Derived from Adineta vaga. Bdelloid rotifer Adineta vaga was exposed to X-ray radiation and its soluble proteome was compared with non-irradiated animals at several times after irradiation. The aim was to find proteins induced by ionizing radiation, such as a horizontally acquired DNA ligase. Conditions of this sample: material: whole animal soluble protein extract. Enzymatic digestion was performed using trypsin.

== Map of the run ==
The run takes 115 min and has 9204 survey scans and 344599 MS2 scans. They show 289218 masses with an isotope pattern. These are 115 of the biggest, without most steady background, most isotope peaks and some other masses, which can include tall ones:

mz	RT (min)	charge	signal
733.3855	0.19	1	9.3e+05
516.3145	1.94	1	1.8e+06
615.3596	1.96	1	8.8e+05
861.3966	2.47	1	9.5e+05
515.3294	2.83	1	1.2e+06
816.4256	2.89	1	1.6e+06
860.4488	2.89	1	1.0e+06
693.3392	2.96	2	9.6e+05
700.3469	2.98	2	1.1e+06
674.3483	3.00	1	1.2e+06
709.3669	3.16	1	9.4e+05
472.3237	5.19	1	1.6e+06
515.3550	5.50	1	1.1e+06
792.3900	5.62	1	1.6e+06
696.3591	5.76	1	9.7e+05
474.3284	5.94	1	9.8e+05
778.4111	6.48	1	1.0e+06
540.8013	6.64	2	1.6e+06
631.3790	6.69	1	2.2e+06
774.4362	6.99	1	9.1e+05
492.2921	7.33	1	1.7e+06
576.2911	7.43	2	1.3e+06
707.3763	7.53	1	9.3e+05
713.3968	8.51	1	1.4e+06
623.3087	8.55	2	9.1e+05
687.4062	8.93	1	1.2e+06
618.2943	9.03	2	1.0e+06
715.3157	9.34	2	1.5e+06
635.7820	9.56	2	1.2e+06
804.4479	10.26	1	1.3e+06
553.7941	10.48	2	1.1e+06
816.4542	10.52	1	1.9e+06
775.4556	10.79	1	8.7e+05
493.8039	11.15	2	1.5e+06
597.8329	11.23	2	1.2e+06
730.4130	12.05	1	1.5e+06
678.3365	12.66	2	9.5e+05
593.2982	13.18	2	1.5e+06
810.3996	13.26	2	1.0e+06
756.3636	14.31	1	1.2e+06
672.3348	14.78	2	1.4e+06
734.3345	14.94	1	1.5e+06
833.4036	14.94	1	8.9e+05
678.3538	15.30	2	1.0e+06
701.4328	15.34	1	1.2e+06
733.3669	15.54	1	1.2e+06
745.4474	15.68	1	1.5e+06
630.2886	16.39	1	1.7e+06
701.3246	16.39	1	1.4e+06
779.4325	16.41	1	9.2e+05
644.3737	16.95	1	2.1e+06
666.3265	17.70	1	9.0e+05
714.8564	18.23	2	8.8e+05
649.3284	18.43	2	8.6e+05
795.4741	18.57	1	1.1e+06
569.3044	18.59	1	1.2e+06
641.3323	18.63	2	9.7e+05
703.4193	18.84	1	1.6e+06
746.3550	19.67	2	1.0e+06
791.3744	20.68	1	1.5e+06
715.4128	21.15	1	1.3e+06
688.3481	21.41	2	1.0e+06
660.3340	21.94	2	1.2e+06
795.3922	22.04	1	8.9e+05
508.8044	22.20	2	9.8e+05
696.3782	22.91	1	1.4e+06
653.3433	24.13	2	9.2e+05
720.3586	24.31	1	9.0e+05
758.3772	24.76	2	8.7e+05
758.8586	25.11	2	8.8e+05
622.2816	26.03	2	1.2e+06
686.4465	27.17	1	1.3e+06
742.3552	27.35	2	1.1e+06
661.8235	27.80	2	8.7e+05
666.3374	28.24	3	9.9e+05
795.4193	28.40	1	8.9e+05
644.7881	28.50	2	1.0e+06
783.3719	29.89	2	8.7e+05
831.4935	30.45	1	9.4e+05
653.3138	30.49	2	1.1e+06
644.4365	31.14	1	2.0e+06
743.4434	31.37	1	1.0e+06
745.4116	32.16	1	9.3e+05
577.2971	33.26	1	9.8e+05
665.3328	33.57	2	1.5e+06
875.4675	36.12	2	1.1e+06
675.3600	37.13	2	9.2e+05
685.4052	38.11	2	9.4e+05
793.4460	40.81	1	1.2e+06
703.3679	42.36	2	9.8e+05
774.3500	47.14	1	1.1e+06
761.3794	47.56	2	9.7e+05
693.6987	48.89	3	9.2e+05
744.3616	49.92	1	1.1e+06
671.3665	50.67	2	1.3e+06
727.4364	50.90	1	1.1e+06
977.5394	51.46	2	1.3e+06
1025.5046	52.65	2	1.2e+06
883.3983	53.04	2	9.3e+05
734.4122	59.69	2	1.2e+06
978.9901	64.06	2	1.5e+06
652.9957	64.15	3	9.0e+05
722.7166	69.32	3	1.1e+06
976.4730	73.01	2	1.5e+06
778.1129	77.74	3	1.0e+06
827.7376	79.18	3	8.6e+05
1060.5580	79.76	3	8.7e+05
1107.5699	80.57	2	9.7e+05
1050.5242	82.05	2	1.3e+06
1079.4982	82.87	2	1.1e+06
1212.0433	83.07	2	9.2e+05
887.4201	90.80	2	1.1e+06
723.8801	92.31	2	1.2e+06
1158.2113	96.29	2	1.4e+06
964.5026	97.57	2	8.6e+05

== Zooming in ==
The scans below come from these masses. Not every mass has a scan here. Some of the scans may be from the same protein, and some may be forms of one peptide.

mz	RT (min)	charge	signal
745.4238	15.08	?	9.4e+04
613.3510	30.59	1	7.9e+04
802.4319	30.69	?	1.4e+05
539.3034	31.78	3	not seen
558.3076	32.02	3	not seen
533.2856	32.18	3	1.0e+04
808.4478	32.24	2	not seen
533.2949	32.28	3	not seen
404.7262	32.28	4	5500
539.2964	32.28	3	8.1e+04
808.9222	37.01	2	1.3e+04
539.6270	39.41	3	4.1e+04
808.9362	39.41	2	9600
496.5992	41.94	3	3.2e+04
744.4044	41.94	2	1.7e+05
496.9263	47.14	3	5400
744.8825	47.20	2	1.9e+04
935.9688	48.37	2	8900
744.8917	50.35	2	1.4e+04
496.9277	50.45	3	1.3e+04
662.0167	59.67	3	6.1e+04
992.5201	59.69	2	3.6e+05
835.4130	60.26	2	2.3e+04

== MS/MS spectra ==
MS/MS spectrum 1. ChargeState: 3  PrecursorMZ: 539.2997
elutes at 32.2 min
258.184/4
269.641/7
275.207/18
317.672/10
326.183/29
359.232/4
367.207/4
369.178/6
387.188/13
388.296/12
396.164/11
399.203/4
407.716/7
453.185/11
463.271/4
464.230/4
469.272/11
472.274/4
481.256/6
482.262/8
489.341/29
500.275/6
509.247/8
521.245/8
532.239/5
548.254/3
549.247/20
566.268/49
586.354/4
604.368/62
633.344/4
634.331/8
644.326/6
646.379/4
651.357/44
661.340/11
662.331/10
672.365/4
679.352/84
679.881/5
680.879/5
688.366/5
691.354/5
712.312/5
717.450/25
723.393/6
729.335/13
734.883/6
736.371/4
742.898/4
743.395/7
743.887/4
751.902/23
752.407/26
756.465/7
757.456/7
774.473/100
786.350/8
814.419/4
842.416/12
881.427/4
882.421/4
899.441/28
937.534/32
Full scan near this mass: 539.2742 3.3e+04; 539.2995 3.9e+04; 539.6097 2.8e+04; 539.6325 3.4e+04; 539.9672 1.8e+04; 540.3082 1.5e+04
Fragment annotation:
y2-NH3 258.18
y2 275.21
y6^2 359.23
int GLDT 387.19
y3 388.30
int GSHN 396.16
y8^2 469.27
a5 481.26
y4 489.34
b5 509.25
b6-H2O 548.25
b6-NH3 549.25
b6 566.27
y5-H2O 586.35
y5 604.37
a7 651.36
b7-H2O 661.34
b7-NH3 662.33
b7 679.35
y12^2 679.88
y6 717.45
y13^2 723.39
y14-H2O^2 742.90
y14-NH3^2 743.40
y14^2 751.90
y14^2 isotope 752.41
y7-H2O 756.47
y7 774.47
a8 814.42
b8 842.42
b9-H2O 881.43
b9-NH3 882.42
b9 899.44
y8 937.53
Top hit: LGSHNGLYGLDTIKK
Assignment confidence: 99%
Protein: Vitellogenin domain-containing protein (XAT740_LOCUS3252, A0A813TAS0, Adineta ricciae)

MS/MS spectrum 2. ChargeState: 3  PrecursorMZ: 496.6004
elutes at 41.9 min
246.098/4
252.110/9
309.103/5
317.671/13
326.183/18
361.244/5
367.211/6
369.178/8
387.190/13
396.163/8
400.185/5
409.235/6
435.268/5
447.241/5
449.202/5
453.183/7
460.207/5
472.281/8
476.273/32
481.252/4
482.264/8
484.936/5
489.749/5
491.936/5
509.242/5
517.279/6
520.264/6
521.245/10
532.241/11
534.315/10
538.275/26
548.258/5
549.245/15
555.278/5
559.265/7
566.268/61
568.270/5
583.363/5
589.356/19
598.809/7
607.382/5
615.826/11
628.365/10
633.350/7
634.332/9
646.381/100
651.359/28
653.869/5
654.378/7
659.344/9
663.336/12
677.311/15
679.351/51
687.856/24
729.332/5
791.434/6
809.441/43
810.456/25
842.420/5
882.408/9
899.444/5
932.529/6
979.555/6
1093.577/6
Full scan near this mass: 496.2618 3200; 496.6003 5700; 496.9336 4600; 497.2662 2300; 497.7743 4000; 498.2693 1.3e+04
Relative to scan 1, the neutral mass is about 128.10 Da lighter. Shared peaks include scan 1's b5, b6, b7, b8 and b9. Shifted by that mass: that scan's y4 to 361.24 (y3 here), y5 to 476.27 (y4 here), y6 to 589.36 (y5 here), y7 to 646.38 (y6 here), y8 to 809.44 (y7 here).
Fragment annotation:
int HN 252.11
y3 361.24
int GLDT 387.19
int GSHN 396.16
int YGLD 449.20
y4 476.27
a5 481.25
b5 509.24
a6 538.28
b6-H2O 548.26
b6-NH3 549.25
b11-H2O^2 555.28
b6 566.27
y5 589.36
y11^2 615.83
y6-H2O 628.37
y6 646.38
a7 651.36
y12^2 659.34
b7 679.35
y13^2 687.86
y7-H2O 791.43
y7 809.44
b8 842.42
b9-NH3 882.41
b9 899.44
y9 979.56
y10 1093.58
Top hit: LGSHNGLYGLDTIK
Assignment confidence: 99%
Protein: Vitellogenin domain-containing protein (XAT740_LOCUS3252, A0A813TAS0, Adineta ricciae)

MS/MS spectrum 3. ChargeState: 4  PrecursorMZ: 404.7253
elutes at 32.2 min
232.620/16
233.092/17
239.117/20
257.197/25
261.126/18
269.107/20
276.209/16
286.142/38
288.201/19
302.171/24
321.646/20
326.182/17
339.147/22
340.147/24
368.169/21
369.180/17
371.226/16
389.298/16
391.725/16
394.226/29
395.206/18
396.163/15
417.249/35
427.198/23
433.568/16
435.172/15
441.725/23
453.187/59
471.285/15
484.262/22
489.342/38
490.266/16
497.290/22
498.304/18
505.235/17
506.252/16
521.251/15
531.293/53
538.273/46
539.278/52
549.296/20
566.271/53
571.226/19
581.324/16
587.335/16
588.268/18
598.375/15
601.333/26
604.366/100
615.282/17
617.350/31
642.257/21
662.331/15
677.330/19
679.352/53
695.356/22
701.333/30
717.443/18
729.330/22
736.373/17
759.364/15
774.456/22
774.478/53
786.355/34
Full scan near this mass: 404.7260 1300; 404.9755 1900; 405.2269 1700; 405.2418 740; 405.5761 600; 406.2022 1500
Same neutral mass as scan 1, in a different charge state and at about the same time. The peaks in common include that scan's b6, b7, y4, y5, y6 and y7.
Fragment annotation:
y2-H2O 257.20
int GLD 286.14
b4 395.21
int GSHN 396.16
y4 489.34
a6 538.27
b6 566.27
y5-NH3 587.34
y5 604.37
b7-NH3 662.33
b7 679.35
y6 717.44
y7 774.48
Top hit: LGSHNGLYGLDTIKK
Assignment confidence: 99%
Protein: Vitellogenin domain-containing protein (XAT740_LOCUS3252, A0A813TAS0, Adineta ricciae)

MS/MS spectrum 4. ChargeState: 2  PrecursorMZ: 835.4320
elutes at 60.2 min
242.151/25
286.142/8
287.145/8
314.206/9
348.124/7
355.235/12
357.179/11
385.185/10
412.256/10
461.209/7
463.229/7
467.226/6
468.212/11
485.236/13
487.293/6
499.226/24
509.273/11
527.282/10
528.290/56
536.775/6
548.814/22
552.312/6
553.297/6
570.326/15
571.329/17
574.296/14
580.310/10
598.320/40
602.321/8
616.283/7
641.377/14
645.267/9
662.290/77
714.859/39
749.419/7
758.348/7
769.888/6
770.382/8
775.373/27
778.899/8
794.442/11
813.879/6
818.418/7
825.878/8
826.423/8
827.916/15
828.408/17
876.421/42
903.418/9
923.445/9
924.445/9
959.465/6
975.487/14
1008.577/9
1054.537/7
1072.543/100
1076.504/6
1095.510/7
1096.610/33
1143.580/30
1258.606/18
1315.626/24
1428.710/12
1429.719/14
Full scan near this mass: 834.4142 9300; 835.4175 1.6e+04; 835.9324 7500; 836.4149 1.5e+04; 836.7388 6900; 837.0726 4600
Fragment annotation:
b2 242.15
int IGD 286.14
int VTI 314.21
b3 355.24
int IGDA 357.18
y3 385.19
b4 412.26
y4 499.23
b5-H2O 509.27
b5 527.28
y9^2 536.78
a6 570.33
b6-H2O 580.31
b6 598.32
y5-NH3 645.27
y5 662.29
y13^2 714.86
y6-NH3 758.35
y14-H2O^2 769.89
y14-NH3^2 770.38
y6 775.37
b8 794.44
prec-H2O^2 826.42
y7 876.42
y8 975.49
b10 1008.58
y9-H2O 1054.54
y9 1072.54
y10 1143.58
y11 1258.61
y12 1315.63
y13 1428.71
y13 isotope 1429.72
Top hit: LQIGDAPVTIYNTQH
Assignment confidence: 99%
Protein: Vitellogenin domain-containing protein (XAT740_LOCUS3252, A0A813TAS0, Adineta ricciae)

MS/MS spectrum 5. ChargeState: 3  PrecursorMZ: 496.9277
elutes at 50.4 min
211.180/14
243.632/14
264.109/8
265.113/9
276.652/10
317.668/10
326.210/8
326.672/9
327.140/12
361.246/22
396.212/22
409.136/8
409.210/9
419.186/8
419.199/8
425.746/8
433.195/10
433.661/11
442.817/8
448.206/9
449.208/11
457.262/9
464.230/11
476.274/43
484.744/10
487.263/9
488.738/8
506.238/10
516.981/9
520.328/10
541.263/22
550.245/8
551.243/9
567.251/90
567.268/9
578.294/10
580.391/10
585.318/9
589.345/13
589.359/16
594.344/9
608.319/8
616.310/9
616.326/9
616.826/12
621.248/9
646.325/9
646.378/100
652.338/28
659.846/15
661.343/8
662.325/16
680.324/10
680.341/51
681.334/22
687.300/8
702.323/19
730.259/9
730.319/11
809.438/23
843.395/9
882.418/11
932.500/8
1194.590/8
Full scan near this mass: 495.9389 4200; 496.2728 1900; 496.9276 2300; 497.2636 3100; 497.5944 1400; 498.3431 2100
Compared with scan 2, this peptide measures about 0.98 Da heavier. Shared peaks include that scan's y3, y4, y5, y6 and y7. Shifted by that mass, divided by the ion's charge: scan 2's b6 to 567.25, b7 to 680.34, b8 to 843.40, y11^2 to 616.33, y12^2 to 659.85.
Fragment annotation:
y3 361.25
y7-H2O^2 396.21
int N[Deamidated]GLY 449.21
y4 476.27
b6 567.25
y5 589.36
y11^2 616.33
y11^2 isotope 616.83
y6 646.38
y12^2 659.85
b7-H2O 662.33
b7 680.34
y7 809.44
b8 843.40
b9-H2O 882.42
Top hit: LGSHN[Deamidated]GLYGLDTIK
Assignment confidence: 95%
Protein: Vitellogenin domain-containing protein (XAT740_LOCUS3252, A0A813TAS0, Adineta ricciae)

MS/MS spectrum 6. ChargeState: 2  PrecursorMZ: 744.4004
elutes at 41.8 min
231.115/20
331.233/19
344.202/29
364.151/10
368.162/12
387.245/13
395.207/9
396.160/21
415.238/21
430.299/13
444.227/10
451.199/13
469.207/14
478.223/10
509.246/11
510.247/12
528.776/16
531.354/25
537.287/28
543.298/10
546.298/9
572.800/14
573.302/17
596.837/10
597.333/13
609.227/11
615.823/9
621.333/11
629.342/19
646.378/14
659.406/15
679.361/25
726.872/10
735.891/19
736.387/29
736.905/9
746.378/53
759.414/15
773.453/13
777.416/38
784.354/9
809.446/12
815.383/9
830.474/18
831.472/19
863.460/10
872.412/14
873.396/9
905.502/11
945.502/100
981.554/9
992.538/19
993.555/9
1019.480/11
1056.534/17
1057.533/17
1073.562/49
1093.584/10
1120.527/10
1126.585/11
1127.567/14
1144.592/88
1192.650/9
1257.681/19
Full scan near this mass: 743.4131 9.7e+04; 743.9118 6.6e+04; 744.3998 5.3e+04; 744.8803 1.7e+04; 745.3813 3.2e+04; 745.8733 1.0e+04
The same neutral mass as scan 2, in a different charge state and at about the same time. The peaks in common include scan 2's b5, b7, y6, y7, y10 and y11^2.
Fragment annotation:
b4 395.21
b5 509.25
y11^2 615.82
y6-NH3 629.34
y6 646.38
b7 679.36
prec-NH3^2 735.89
prec-NH3^2 isotope 736.39
y7 809.45
y8-NH3 905.50
y10 1093.58
b11 1127.57
Top hit: LGSHNGLYGLDTIK
Assignment confidence: 90%
Protein: Vitellogenin domain-containing protein (XAT740_LOCUS3252, A0A813TAS0, Adineta ricciae)

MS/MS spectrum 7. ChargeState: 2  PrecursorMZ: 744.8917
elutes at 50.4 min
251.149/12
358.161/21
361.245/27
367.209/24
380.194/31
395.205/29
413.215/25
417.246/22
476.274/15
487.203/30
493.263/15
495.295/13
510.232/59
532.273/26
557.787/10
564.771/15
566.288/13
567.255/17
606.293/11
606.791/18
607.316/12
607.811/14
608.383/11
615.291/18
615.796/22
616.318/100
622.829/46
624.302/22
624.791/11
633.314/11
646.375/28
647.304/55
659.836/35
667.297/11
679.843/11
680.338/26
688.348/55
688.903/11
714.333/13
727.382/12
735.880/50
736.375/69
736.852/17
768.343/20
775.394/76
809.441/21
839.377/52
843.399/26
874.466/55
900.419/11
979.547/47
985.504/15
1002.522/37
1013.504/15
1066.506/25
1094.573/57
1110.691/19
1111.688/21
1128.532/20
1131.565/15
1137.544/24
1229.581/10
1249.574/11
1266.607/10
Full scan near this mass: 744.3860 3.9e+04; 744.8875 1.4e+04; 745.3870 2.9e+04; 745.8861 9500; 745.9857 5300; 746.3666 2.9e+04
The same neutral mass as scan 5, at another charge and at about the same time. Recurring here: scan 5's b7, b8, y3, y4, y6, y7, y11^2 and y12^2.
Fragment annotation:
y3 361.25
a4 367.21
b4 395.21
y4 476.27
b5 510.23
b11^2 564.77
b6 567.26
b12-H2O^2 606.29
y11-H2O^2 607.32
y11-NH3^2 607.81
b12^2 615.29
b12^2 isotope 615.80
y11^2 616.32
y6 646.38
y12^2 659.84
b7 680.34
y13^2 688.35
prec-H2O^2 735.88
prec-NH3^2 736.38
y7 809.44
b8 843.40
b9 900.42
y9 979.55
a10 985.50
b10 1013.50
y10 1094.57
b11 1128.53
b12 1229.58
Top hit: LGSHN[Deamidated]GLYGLDTIK
Assignment confidence: 99%
Protein: Vitellogenin domain-containing protein (XAT740_LOCUS3252, A0A813TAS0, Adineta ricciae)

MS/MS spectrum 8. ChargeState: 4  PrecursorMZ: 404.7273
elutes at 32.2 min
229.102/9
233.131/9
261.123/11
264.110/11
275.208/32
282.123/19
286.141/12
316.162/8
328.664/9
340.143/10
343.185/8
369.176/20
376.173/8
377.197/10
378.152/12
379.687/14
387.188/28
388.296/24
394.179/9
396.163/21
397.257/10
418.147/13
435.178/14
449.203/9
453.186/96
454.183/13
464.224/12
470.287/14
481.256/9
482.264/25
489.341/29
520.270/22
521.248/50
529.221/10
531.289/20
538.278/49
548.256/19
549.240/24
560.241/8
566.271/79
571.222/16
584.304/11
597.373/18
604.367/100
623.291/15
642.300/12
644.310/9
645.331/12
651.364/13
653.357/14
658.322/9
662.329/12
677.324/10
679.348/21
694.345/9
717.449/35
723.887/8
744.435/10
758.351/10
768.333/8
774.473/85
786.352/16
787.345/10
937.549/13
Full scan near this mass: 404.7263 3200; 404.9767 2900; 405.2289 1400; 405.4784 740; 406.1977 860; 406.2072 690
The same neutral mass as scan 1, at another charge and at about the same time. The peaks in common include scan 1's b7, y2, y3, y4, y5, y6, y7 and y8.
Fragment annotation:
int GSH-H2O 264.11
y2 275.21
int GSH 282.12
int GLD 286.14
b4-H2O 377.20
int GLDT 387.19
y3 388.30
int GSHN 396.16
int YGLD 449.20
y4 489.34
a6 538.28
b6-H2O 548.26
b6-NH3 549.24
b6 566.27
y5 604.37
b7-NH3 662.33
b7 679.35
y6 717.45
y7 774.47
y8 937.55
Top hit: LGSHNGLYGLDTIKK
Assignment confidence: 99%
Protein: Vitellogenin domain-containing protein (XAT740_LOCUS3252, A0A813TAS0, Adineta ricciae)

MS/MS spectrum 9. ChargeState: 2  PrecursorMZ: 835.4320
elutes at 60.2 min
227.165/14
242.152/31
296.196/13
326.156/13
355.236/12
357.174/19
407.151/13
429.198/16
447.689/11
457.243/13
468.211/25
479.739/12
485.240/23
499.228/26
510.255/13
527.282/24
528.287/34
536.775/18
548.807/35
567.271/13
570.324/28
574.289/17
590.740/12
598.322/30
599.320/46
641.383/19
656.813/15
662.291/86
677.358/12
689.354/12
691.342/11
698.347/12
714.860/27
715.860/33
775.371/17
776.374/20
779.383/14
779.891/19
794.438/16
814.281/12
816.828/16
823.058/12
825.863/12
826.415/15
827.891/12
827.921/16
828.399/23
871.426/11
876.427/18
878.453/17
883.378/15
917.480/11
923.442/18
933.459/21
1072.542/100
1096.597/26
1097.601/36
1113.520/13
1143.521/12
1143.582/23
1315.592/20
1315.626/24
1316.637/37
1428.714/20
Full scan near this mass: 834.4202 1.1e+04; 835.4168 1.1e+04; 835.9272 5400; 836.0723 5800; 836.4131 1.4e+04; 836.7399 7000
The same precursor as scan 4 and at about the same time. The peaks in common include scan 4's y6, y7, y9, y9^2, y10, y12, y13 and y13^2.
Fragment annotation:
b2 242.15
b3 355.24
int IGDA 357.17
y8-NH3^2 479.74
y4 499.23
b5-NH3 510.26
b5 527.28
y9^2 536.78
a6 570.32
b6 598.32
y5 662.29
b7-H2O 677.36
y13^2 714.86
y6 775.37
b8 794.44
prec-H2O^2 826.42
y7 876.43
b9-NH3 878.45
y9 1072.54
y10 1143.58
y12 1315.63
y12 isotope 1316.64
y13 1428.71
Top hit: LQIGDAPVTIYNTQH
Assignment confidence: 99%
Protein: Vitellogenin domain-containing protein (XAT740_LOCUS3252, A0A813TAS0, Adineta ricciae)

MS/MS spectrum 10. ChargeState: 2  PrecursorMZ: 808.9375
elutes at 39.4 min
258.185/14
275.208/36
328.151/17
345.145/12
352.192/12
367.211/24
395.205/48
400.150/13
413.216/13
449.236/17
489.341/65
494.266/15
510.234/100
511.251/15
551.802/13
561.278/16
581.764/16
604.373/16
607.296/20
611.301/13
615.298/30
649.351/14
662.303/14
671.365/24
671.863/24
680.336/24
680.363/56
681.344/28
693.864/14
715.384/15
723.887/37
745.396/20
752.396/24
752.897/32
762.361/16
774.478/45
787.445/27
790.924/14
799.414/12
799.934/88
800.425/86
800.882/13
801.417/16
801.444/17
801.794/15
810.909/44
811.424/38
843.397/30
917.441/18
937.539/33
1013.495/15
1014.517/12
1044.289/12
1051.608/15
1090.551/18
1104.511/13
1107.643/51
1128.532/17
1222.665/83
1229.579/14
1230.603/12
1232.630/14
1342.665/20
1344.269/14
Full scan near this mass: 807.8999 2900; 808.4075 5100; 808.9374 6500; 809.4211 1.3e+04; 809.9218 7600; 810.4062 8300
Relative to scan 8, this peptide measures about 0.98 Da heavier. Shared peaks include that scan's y2, y4, y5, y7 and y8. Shifted by that mass: scan 8's b7 to 680.34.
Fragment annotation:
y2-NH3 258.19
y2 275.21
a4 367.21
b4 395.21
y4 489.34
b5 510.23
y5 604.37
b12^2 615.30
y12-H2O^2 671.37
y12-NH3^2 671.86
b7 680.34
y12^2 680.36
y13-NH3^2 715.38
y13^2 723.89
y14^2 752.40
y14^2 isotope 752.90
y7 774.48
prec-H2O^2 799.93
prec-NH3^2 800.43
b8 843.40
y8 937.54
b10 1013.50
y10 1107.64
b11 1128.53
y11 1222.67
b12 1229.58
b13 1342.67
Top hit: LGSHN[Deamidated]GLYGLDTIKK
Assignment confidence: 99%
Protein: Vitellogenin domain-containing protein (XAT740_LOCUS3252, A0A813TAS0, Adineta ricciae)

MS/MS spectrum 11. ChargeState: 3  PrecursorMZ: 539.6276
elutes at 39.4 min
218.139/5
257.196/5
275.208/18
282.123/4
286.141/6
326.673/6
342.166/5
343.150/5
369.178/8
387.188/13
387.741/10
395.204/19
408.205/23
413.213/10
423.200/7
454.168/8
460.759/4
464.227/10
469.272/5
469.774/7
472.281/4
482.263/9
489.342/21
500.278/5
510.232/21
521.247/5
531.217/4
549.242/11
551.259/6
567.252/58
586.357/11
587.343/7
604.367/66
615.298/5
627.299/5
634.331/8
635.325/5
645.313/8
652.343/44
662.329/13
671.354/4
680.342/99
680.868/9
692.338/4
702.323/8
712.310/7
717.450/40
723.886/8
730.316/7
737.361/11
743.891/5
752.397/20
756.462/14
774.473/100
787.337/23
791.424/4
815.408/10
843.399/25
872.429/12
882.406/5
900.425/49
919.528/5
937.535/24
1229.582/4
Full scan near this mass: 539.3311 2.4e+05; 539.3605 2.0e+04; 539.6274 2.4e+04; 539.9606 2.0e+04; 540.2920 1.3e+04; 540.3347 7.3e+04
The same neutral mass as scan 10, at another charge and at about the same time. The peaks in common include that scan's b12^2, y2, y4, y5, y7, y8, y13^2 and y14^2.
Fragment annotation:
y2-H2O 257.20
y2 275.21
int GSH 282.12
int N[Deamidated]GL 286.14
int GLDT 387.19
y7^2 387.74
b4 395.20
int HN[Deamidated]GL 423.20
y8-NH3^2 460.76
y8^2 469.27
y4 489.34
b5 510.23
b6-H2O 549.24
b6 567.25
y5-H2O 586.36
y5-NH3 587.34
y5 604.37
b12^2 615.30
a7 652.34
b7-H2O 662.33
y12-H2O^2 671.35
b7 680.34
y6 717.45
y13^2 723.89
y14-NH3^2 743.89
y14^2 752.40
y7-H2O 756.46
y7 774.47
a8 815.41
b8 843.40
a9 872.43
b9-H2O 882.41
b9 900.43
y8-H2O 919.53
y8 937.54
b12 1229.58
Top hit: LGSHN[Deamidated]GLYGLDTIKK
Assignment confidence: 98%
Protein: Vitellogenin domain-containing protein (XAT740_LOCUS3252, A0A813TAS0, Adineta ricciae)

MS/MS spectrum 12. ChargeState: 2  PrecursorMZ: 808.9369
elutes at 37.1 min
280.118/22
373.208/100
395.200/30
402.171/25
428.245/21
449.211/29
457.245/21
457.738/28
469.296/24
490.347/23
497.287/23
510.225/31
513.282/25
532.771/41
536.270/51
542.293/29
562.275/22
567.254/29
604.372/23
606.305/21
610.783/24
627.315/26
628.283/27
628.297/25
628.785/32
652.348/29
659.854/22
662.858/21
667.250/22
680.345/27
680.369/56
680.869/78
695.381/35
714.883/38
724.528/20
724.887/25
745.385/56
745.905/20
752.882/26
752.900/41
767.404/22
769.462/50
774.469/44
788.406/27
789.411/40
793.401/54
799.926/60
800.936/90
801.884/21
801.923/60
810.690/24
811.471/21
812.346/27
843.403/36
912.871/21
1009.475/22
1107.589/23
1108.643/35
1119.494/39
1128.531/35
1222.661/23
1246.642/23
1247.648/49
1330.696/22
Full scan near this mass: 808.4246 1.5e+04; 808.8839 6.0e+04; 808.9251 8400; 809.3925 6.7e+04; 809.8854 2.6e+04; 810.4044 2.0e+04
Same precursor as scan 10, but 2 min earlier. Recurring here: scan 10's b5, b7, b8, b11, y5, y7, y11 and y12^2.
Fragment annotation:
b4 395.20
b5 510.23
b6 567.25
y5 604.37
b7 680.35
y12^2 680.37
y12^2 isotope 680.87
y13-H2O^2 714.88
y7 774.47
prec-H2O^2 799.93
b8 843.40
b11 1128.53
y11 1222.66
Top hit: LGSHN[Deamidated]GLYGLDTIKK
Assignment confidence: 98%
Protein: Vitellogenin domain-containing protein (XAT740_LOCUS3252, A0A813TAS0, Adineta ricciae)

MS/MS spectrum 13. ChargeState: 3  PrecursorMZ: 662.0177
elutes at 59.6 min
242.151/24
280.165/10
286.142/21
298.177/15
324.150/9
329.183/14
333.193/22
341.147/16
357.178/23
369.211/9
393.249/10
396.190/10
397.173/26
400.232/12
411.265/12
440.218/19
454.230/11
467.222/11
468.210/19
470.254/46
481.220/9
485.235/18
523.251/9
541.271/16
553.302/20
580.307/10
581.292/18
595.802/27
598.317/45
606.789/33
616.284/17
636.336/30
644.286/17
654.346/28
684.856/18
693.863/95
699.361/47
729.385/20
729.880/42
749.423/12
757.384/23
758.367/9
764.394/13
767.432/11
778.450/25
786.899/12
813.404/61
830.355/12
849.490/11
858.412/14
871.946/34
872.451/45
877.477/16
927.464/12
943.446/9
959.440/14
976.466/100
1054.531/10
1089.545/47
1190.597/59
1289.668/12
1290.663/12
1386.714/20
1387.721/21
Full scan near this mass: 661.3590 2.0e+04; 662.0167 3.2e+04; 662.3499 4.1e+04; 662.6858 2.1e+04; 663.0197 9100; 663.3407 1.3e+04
Compared with scan 4, this peptide measures about 314.18 Da heavier. The peaks in common include that scan's b2 and b6. Shifted by that mass: scan 4's y3 to 699.36 (y5 here), y4 to 813.40 (y6 here), y5 to 976.47 (y7 here), y6 to 1089.55 (y8 here), y7 to 1190.60 (y9 here).
Fragment annotation:
b2 242.15
int PVT-H2O 280.17
int IGD 286.14
int PVT 298.18
y2 333.19
int GDAP 341.15
int IGDA 357.18
y3 470.25
int NTQH 481.22
b6-H2O 580.31
b6-NH3 581.29
y9^2 595.80
b6 598.32
y10-H2O^2 636.34
y11-H2O^2 684.86
y11^2 693.86
y5 699.36
y12^2 729.39
y13^2 786.90
y6 813.40
y15^2 871.95
y15^2 isotope 872.45
b9-H2O 877.48
y16-NH3^2 927.46
y7-NH3 959.44
y7 976.47
y8 1089.55
y9 1190.60
y10 1289.67
y10 isotope 1290.66
b13 1386.71
b13 isotope 1387.72
Top hit: LQIGDAPVTIYNTQHWK
Assignment confidence: 99%
Protein: Vitellogenin domain-containing protein (XAT740_LOCUS3252, A0A813TAS0, Adineta ricciae)

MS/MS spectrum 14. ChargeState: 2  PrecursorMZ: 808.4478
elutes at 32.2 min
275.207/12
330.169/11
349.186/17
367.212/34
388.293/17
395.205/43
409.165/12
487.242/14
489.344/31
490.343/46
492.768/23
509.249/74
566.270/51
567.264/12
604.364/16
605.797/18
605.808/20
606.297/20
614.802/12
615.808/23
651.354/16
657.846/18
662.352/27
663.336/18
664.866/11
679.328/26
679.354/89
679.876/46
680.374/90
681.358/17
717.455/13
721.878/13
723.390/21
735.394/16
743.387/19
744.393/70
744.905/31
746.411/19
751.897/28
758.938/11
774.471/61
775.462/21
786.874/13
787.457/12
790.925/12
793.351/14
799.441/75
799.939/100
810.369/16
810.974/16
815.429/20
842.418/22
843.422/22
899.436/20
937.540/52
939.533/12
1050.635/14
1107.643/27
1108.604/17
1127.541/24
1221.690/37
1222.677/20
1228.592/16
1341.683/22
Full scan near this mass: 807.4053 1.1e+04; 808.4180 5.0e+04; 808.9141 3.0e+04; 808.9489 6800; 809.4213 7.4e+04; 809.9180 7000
Same neutral mass as scan 8, at another charge and at about the same time. The peaks in common include that scan's b7, y2, y3, y4, y5, y6, y7 and y8.
Fragment annotation:
y2 275.21
int LDT 330.17
a4 367.21
y3 388.29
b4 395.21
y4 489.34
b5 509.25
b6 566.27
y5 604.36
b12-H2O^2 605.80
b12-NH3^2 606.30
b12^2 614.80
b7 679.35
y12^2 679.88
y6 717.46
y13^2 723.39
b14^2 735.39
y14-NH3^2 743.39
y14^2 751.90
y7 774.47
prec-H2O^2 799.44
prec-NH3^2 799.94
b8 842.42
b8 isotope 843.42
b9 899.44
y8 937.54
y9 1050.64
y10 1107.64
b11 1127.54
y11 1221.69
b12 1228.59
b13 1341.68
Top hit: LGSHNGLYGLDTIKK
Assignment confidence: 99%
Protein: Vitellogenin domain-containing protein (XAT740_LOCUS3252, A0A813TAS0, Adineta ricciae)

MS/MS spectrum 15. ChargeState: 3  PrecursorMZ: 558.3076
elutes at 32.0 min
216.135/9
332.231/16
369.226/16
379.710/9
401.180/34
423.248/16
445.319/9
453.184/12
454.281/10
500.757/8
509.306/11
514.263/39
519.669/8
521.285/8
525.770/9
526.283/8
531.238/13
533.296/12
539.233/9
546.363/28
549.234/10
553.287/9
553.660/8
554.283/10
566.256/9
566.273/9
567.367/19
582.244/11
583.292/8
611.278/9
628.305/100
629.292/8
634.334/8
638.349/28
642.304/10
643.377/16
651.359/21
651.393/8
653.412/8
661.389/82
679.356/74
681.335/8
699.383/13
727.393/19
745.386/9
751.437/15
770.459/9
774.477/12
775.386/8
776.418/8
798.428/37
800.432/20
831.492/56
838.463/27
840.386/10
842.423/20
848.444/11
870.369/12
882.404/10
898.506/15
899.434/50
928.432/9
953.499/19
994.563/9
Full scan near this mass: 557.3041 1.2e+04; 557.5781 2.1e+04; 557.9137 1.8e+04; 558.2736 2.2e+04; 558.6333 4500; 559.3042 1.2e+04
Relative to scan 14, the neutral mass is about 57.02 Da heavier. Shared peaks include that scan's b6, b7, b8 and b9. Shifted by that mass: scan 14's y2 to 332.23, y3 to 445.32, y4 to 546.36, y5 to 661.39, y6 to 774.48.
Fragment annotation:
y2 332.23
y3 445.32
y4 546.36
b6 566.27
y5-H2O 643.38
a7 651.36
y5 661.39
b7 679.36
y12-H2O^2 699.38
y6 774.48
y7 831.49
b8 842.42
b9-NH3 882.40
b9 899.43
y8 994.56
Top hit: LGSHNGLYGLDTIK[Carbamidomethyl]K
Assignment confidence: 65%
Other contenders: LGSHNGLYGLDTIKK[Carbamidomethyl], probability 5%
The fragments leave the site open.
Protein: Vitellogenin domain-containing protein (XAT740_LOCUS3252, A0A813TAS0, Adineta ricciae), if the peptide is right

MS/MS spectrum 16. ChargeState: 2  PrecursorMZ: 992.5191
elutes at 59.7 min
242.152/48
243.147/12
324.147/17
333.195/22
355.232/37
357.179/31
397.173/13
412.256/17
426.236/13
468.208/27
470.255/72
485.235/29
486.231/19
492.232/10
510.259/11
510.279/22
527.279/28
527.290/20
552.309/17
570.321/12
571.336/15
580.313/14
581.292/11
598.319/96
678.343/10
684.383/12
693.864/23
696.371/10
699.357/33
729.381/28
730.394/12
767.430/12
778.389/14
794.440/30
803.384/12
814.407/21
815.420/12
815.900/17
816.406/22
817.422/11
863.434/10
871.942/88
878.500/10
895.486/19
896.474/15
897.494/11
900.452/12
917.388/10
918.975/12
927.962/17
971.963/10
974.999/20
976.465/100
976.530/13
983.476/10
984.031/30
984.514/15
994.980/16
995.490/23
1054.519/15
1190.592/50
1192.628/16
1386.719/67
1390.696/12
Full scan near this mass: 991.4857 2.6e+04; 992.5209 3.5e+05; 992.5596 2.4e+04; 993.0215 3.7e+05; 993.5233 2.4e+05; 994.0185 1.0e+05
Same neutral mass as scan 13, at another charge and at about the same time. Shared peaks include scan 13's y2, y3, y5, y7, y9, y11^2, y12^2 and y15^2.
Fragment annotation:
b2 242.15
int HW 324.15
y2 333.20
b3 355.23
int IGDA 357.18
b4 412.26
y3 470.26
b5-NH3 510.26
b5 527.28
a6 570.32
b6-H2O 580.31
b6-NH3 581.29
b6 598.32
b7-NH3 678.34
y11^2 693.86
y5 699.36
y12^2 729.38
y13-NH3^2 778.39
b8 794.44
b15-H2O^2 817.42
y15-NH3^2 863.43
y15^2 871.94
b9 895.49
y7 976.47
y9 1190.59
b13 1386.72
Top hit: LQIGDAPVTIYNTQHWK
Assignment confidence: 99%
Protein: Vitellogenin domain-containing protein (XAT740_LOCUS3252, A0A813TAS0, Adineta ricciae)

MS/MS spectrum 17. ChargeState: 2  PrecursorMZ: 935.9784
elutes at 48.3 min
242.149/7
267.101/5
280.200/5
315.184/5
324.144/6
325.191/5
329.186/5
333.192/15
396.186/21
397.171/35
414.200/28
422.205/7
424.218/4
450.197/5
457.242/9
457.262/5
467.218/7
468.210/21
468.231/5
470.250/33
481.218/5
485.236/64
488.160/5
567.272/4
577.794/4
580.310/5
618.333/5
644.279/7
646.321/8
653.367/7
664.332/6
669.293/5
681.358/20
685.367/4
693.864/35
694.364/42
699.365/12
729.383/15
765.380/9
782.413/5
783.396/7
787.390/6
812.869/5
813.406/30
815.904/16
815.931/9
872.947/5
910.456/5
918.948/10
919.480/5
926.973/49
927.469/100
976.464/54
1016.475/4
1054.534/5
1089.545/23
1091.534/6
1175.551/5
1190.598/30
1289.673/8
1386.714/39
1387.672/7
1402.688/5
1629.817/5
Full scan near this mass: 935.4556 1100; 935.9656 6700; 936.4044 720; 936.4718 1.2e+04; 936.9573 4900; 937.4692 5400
Relative to scan 16, the neutral mass is about 113.08 Da lighter. The peaks in common include that scan's y2, y3, y5, y7, y9, y11^2 and y12^2. Moved by the same mass: that scan's b3 to 242.15 (b2 here), b5 to 414.20 (b4 here), b6 to 485.24 (b5 here), b8 to 681.36 (b7 here), b9 to 782.41 (b8 here).
Fragment annotation:
b2 242.15
y2-H2O 315.18
int HW 324.14
y2 333.19
b4-H2O 396.19
b4-NH3 397.17
b4 414.20
a5 457.24
b5-H2O 467.22
b5-NH3 468.21
y3 470.25
int NTQH 481.22
b5 485.24
a7 653.37
b7-NH3 664.33
b7 681.36
y11^2 693.86
y11^2 isotope 694.36
y5 699.37
y12^2 729.38
b8-NH3 765.38
b8 782.41
y6 813.41
prec-H2O^2 926.97
prec-NH3^2 927.47
y7 976.46
y8 1089.55
y9 1190.60
y10 1289.67
y11 1386.71
y14 1629.82
Top hit: QIGDAPVTIYNTQHWK
Assignment confidence: 99%
Protein: Vitellogenin domain-containing protein (XAT740_LOCUS3252, A0A813TAS0, Adineta ricciae)

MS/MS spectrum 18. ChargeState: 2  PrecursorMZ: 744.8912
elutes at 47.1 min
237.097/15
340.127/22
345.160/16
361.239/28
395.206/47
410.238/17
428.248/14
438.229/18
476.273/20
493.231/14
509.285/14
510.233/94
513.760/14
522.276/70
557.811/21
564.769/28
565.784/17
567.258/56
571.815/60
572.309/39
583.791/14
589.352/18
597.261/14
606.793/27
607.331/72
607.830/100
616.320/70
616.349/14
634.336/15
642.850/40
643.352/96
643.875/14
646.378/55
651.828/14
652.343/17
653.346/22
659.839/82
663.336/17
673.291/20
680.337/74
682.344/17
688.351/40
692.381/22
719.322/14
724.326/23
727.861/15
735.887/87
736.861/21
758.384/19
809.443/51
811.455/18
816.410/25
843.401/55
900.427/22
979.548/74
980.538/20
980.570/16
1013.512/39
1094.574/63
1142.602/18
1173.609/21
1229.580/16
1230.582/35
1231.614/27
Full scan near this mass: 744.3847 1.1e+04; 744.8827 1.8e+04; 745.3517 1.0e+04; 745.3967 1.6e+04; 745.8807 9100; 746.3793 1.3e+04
The same precursor as scan 7, but 3 min earlier. Shared peaks include that scan's y4, y6, y7, y9, y10, y11^2, y12^2 and y13^2.
Fragment annotation:
int SHN[Deamidated] 340.13
y3 361.24
b4 395.21
y4 476.27
b5 510.23
b11^2 564.77
b6 567.26
y5 589.35
y11^2 616.32
y6 646.38
a7 652.34
y12^2 659.84
b7 680.34
y13^2 688.35
prec-H2O^2 735.89
y7 809.44
b8 843.40
b9 900.43
y9 979.55
b10 1013.51
y10 1094.57
b12 1229.58
y11 1231.61
Top hit: LGSHN[Deamidated]GLYGLDTIK
Assignment confidence: 99%
Protein: Vitellogenin domain-containing protein (XAT740_LOCUS3252, A0A813TAS0, Adineta ricciae)

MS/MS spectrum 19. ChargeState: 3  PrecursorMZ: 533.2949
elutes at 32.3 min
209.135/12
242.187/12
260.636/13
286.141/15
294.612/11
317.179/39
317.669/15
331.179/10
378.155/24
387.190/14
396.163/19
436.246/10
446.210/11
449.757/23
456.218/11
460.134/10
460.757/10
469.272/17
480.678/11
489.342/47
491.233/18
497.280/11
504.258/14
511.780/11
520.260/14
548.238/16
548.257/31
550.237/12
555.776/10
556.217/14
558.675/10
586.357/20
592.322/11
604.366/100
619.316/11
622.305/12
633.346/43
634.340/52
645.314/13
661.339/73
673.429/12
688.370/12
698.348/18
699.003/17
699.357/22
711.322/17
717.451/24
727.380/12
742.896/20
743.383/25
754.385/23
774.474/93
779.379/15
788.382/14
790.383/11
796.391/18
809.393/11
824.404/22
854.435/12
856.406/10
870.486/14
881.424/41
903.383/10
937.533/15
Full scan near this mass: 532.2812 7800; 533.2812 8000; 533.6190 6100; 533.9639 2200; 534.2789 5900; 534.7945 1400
Compared with scan 3, this peptide measures about 18.01 Da lighter. Shared peaks include scan 3's y4, y5, y6 and y7. Shifted by that mass: scan 3's b6 to 548.26, b7 to 661.34.
Fragment annotation:
int IK 242.19
int GLD 286.14
b7^2 331.18
int GS[Dehydrated]HN 378.16
int GLDT 387.19
y8-NH3^2 460.76
y8^2 469.27
y4 489.34
b5 491.23
a6 520.26
b6 548.26
y5-H2O 586.36
y5 604.37
a7 633.35
b7 661.34
y6 717.45
y14^2 742.90
y7 774.47
b8 824.40
b9 881.42
y8 937.53
Top hit: LGS[Dehydrated]HNGLYGLDTIKK
Assignment confidence: 85%
Protein: Vitellogenin domain-containing protein (XAT740_LOCUS3252, A0A813TAS0, Adineta ricciae)

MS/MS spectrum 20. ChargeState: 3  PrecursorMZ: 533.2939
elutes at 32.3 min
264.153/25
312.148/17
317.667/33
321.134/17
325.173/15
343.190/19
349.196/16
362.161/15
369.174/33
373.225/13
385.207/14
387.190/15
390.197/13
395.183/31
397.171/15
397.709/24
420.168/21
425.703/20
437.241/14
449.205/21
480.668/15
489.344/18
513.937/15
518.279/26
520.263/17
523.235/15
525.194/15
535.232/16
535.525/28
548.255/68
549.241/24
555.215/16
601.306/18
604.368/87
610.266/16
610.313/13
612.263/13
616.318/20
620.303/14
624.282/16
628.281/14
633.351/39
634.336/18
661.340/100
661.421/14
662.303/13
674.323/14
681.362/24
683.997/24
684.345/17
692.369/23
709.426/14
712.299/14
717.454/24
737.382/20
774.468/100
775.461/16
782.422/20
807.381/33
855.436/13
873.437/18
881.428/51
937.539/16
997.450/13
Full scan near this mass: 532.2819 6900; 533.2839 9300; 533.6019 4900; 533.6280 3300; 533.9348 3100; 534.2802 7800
Fragment annotation:
int S[Dehydrated]HN 321.13
int GLDT 387.19
int YGLD 449.21
y4 489.34
a6 520.26
b6 548.26
y5 604.37
a7 633.35
b7 661.34
y6 717.45
y7 774.47
b8-NH3 807.38
b9 881.43
y8 937.54
Top hit: LGS[Dehydrated]HNGLYGLDTIKK
Assignment confidence: 35%
Protein: Vitellogenin domain-containing protein (XAT740_LOCUS3252, A0A813TAS0, Adineta ricciae), if the peptide is right

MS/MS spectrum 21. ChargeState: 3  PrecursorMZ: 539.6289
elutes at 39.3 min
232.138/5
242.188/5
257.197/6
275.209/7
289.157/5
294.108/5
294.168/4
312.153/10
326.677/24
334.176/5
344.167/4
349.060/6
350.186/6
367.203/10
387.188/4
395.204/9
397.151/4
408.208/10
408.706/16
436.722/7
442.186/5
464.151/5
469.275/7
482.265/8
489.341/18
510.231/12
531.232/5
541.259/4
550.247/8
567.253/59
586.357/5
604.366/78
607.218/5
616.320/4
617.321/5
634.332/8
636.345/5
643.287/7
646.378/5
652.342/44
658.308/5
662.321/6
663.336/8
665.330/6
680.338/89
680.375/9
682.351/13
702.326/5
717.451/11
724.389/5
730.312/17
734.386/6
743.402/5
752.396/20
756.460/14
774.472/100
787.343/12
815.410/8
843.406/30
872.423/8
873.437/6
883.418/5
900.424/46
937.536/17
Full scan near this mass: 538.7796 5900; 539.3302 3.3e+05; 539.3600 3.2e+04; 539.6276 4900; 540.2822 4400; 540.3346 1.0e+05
Same precursor as scan 11 and at about the same time. Recurring here: scan 11's y2, y4, y5, y6, y7, y8, y8^2 and y14^2.
Fragment annotation:
int IK 242.19
y2-H2O 257.20
y2 275.21
int GLY 334.18
int GLDT 387.19
b4 395.20
int GSHN[Deamidated] 397.15
y8^2 469.28
y4 489.34
b5 510.23
b6 567.25
y5-H2O 586.36
y5 604.37
a7 652.34
b7-H2O 662.32
b7 680.34
y12^2 680.38
y6 717.45
y14^2 752.40
y7-H2O 756.46
y7 774.47
a8 815.41
b8 843.41
a9 872.42
b9 900.42
y8 937.54
Top hit: LGSHN[Deamidated]GLYGLDTIKK
Assignment confidence: 98%
Protein: Vitellogenin domain-containing protein (XAT740_LOCUS3252, A0A813TAS0, Adineta ricciae)

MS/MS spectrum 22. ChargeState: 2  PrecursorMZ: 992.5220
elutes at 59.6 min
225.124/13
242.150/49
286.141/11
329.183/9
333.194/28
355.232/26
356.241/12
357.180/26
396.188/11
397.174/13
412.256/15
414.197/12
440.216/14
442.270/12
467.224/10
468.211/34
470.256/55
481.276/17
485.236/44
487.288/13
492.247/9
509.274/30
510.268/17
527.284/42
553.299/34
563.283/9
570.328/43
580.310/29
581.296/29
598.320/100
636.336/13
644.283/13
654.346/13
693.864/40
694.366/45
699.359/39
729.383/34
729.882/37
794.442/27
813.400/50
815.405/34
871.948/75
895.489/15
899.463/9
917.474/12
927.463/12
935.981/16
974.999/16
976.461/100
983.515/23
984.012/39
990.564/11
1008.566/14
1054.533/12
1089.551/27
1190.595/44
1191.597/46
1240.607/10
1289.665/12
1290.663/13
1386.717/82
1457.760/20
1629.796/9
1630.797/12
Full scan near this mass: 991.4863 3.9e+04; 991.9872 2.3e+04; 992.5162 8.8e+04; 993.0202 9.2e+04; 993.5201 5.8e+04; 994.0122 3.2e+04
The same neutral mass as scan 13, at another charge and at about the same time. Shared peaks include scan 13's y6, y7, y8, y9, y10, y11^2, y12^2 and y15^2.
Fragment annotation:
b2-NH3 225.12
b2 242.15
int IGD 286.14
y2 333.19
b3 355.23
int IGDA 357.18
b4 412.26
int QIGD 414.20
y3 470.26
int TIYN 492.25
b5-H2O 509.27
b5 527.28
a6 570.33
b6-H2O 580.31
b6-NH3 581.30
b6 598.32
y10-H2O^2 636.34
y11^2 693.86
y11^2 isotope 694.37
y5 699.36
y12^2 729.38
y12^2 isotope 729.88
b8 794.44
y6 813.40
y14^2 815.41
y15^2 871.95
b9 895.49
y16-NH3^2 927.46
y16^2 935.98
y7 976.46
prec-H2O^2 983.52
prec-NH3^2 984.01
b10-H2O 990.56
b10 1008.57
y8 1089.55
y9 1190.60
y9 isotope 1191.60
y10 1289.67
y10 isotope 1290.66
b13 1386.72
y12 1457.76
y14 1629.80
y14 isotope 1630.80
Top hit: LQIGDAPVTIYNTQHWK
Assignment confidence: 99%
Protein: Vitellogenin domain-containing protein (XAT740_LOCUS3252, A0A813TAS0, Adineta ricciae)

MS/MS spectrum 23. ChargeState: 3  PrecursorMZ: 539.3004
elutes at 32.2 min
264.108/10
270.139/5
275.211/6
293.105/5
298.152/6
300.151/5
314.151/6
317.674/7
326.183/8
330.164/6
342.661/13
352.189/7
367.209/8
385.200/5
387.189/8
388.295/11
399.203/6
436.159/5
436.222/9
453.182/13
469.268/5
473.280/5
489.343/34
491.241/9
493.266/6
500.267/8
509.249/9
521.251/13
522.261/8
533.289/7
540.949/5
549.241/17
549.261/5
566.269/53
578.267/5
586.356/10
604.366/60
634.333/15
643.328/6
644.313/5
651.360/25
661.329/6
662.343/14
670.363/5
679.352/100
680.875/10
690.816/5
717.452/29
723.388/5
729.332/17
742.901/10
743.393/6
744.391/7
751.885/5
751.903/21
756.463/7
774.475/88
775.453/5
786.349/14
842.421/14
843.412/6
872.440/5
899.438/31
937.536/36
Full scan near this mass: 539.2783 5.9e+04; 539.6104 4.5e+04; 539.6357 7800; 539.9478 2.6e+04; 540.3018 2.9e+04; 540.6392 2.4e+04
Same neutral mass as scan 8, at another charge and at about the same time. Recurring here: scan 8's b7, y2, y3, y4, y5, y6, y7 and y8.
Fragment annotation:
y2 275.21
int LDT 330.16
int GLDT 387.19
y3 388.30
y8^2 469.27
y4 489.34
b5-H2O 491.24
b5 509.25
prec-H2O^3 533.29
b6-NH3 549.24
b6 566.27
y5-H2O 586.36
y5 604.37
a7 651.36
b13-H2O^2 662.34
b7 679.35
y6 717.45
y13^2 723.39
y14-H2O^2 742.90
y14-NH3^2 743.39
y14^2 751.90
y7-H2O 756.46
y7 774.48
b8 842.42
b9 899.44
y8 937.54
Top hit: LGSHNGLYGLDTIKK
Assignment confidence: 99%
Protein: Vitellogenin domain-containing protein (XAT740_LOCUS3252, A0A813TAS0, Adineta ricciae)

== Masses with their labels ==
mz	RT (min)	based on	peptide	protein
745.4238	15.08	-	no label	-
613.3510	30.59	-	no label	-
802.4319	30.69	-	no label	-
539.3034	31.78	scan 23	LGSHNGLYGLDTIKK	Vitellogenin domain-containing protein (A0A813TAS0)
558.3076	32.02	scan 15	LGSHNGLYGLDTIK[Carbamidomethyl]K (uncertain)	Vitellogenin domain-containing protein (A0A813TAS0), if the peptide is right
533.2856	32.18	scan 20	LGS[Dehydrated]HNGLYGLDTIKK (only a guess)	Vitellogenin domain-containing protein (A0A813TAS0), if the peptide is right
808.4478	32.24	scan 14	LGSHNGLYGLDTIKK	Vitellogenin domain-containing protein (A0A813TAS0)
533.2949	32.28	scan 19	LGS[Dehydrated]HNGLYGLDTIKK	Vitellogenin domain-containing protein (A0A813TAS0)
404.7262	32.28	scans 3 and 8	LGSHNGLYGLDTIKK	Vitellogenin domain-containing protein (A0A813TAS0)
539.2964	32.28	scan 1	LGSHNGLYGLDTIKK	Vitellogenin domain-containing protein (A0A813TAS0)
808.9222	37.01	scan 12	LGSHN[Deamidated]GLYGLDTIKK	Vitellogenin domain-containing protein (A0A813TAS0)
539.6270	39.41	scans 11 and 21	LGSHN[Deamidated]GLYGLDTIKK	Vitellogenin domain-containing protein (A0A813TAS0)
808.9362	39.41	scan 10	LGSHN[Deamidated]GLYGLDTIKK	Vitellogenin domain-containing protein (A0A813TAS0)
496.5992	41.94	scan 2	LGSHNGLYGLDTIK	Vitellogenin domain-containing protein (A0A813TAS0)
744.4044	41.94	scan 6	LGSHNGLYGLDTIK	Vitellogenin domain-containing protein (A0A813TAS0)
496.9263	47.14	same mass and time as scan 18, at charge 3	LGSHN[Deamidated]GLYGLDTIK	Vitellogenin domain-containing protein (A0A813TAS0)
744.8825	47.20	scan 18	LGSHN[Deamidated]GLYGLDTIK	Vitellogenin domain-containing protein (A0A813TAS0)
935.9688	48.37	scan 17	QIGDAPVTIYNTQHWK	Vitellogenin domain-containing protein (A0A813TAS0)
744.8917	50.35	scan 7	LGSHN[Deamidated]GLYGLDTIK	Vitellogenin domain-containing protein (A0A813TAS0)
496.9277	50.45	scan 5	LGSHN[Deamidated]GLYGLDTIK	Vitellogenin domain-containing protein (A0A813TAS0)
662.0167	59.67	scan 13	LQIGDAPVTIYNTQHWK	Vitellogenin domain-containing protein (A0A813TAS0)
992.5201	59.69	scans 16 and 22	LQIGDAPVTIYNTQHWK	Vitellogenin domain-containing protein (A0A813TAS0)
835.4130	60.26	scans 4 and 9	LQIGDAPVTIYNTQH	Vitellogenin domain-containing protein (A0A813TAS0)

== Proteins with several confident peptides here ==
- Scans 1, 2, 3, 4, 5, 6, 7, 8, 9, 10, 11, 12, 13, 14, 16, 17, 18, 19, 21, 22 and 23: 5 peptides of Vitellogenin domain-containing protein (XAT740_LOCUS3252, A0A813TAS0, Adineta ricciae). These scans cover residues 2378-2392 and 2396-2412 of its 3015 residues. Scans 15 and 20 may belong here too.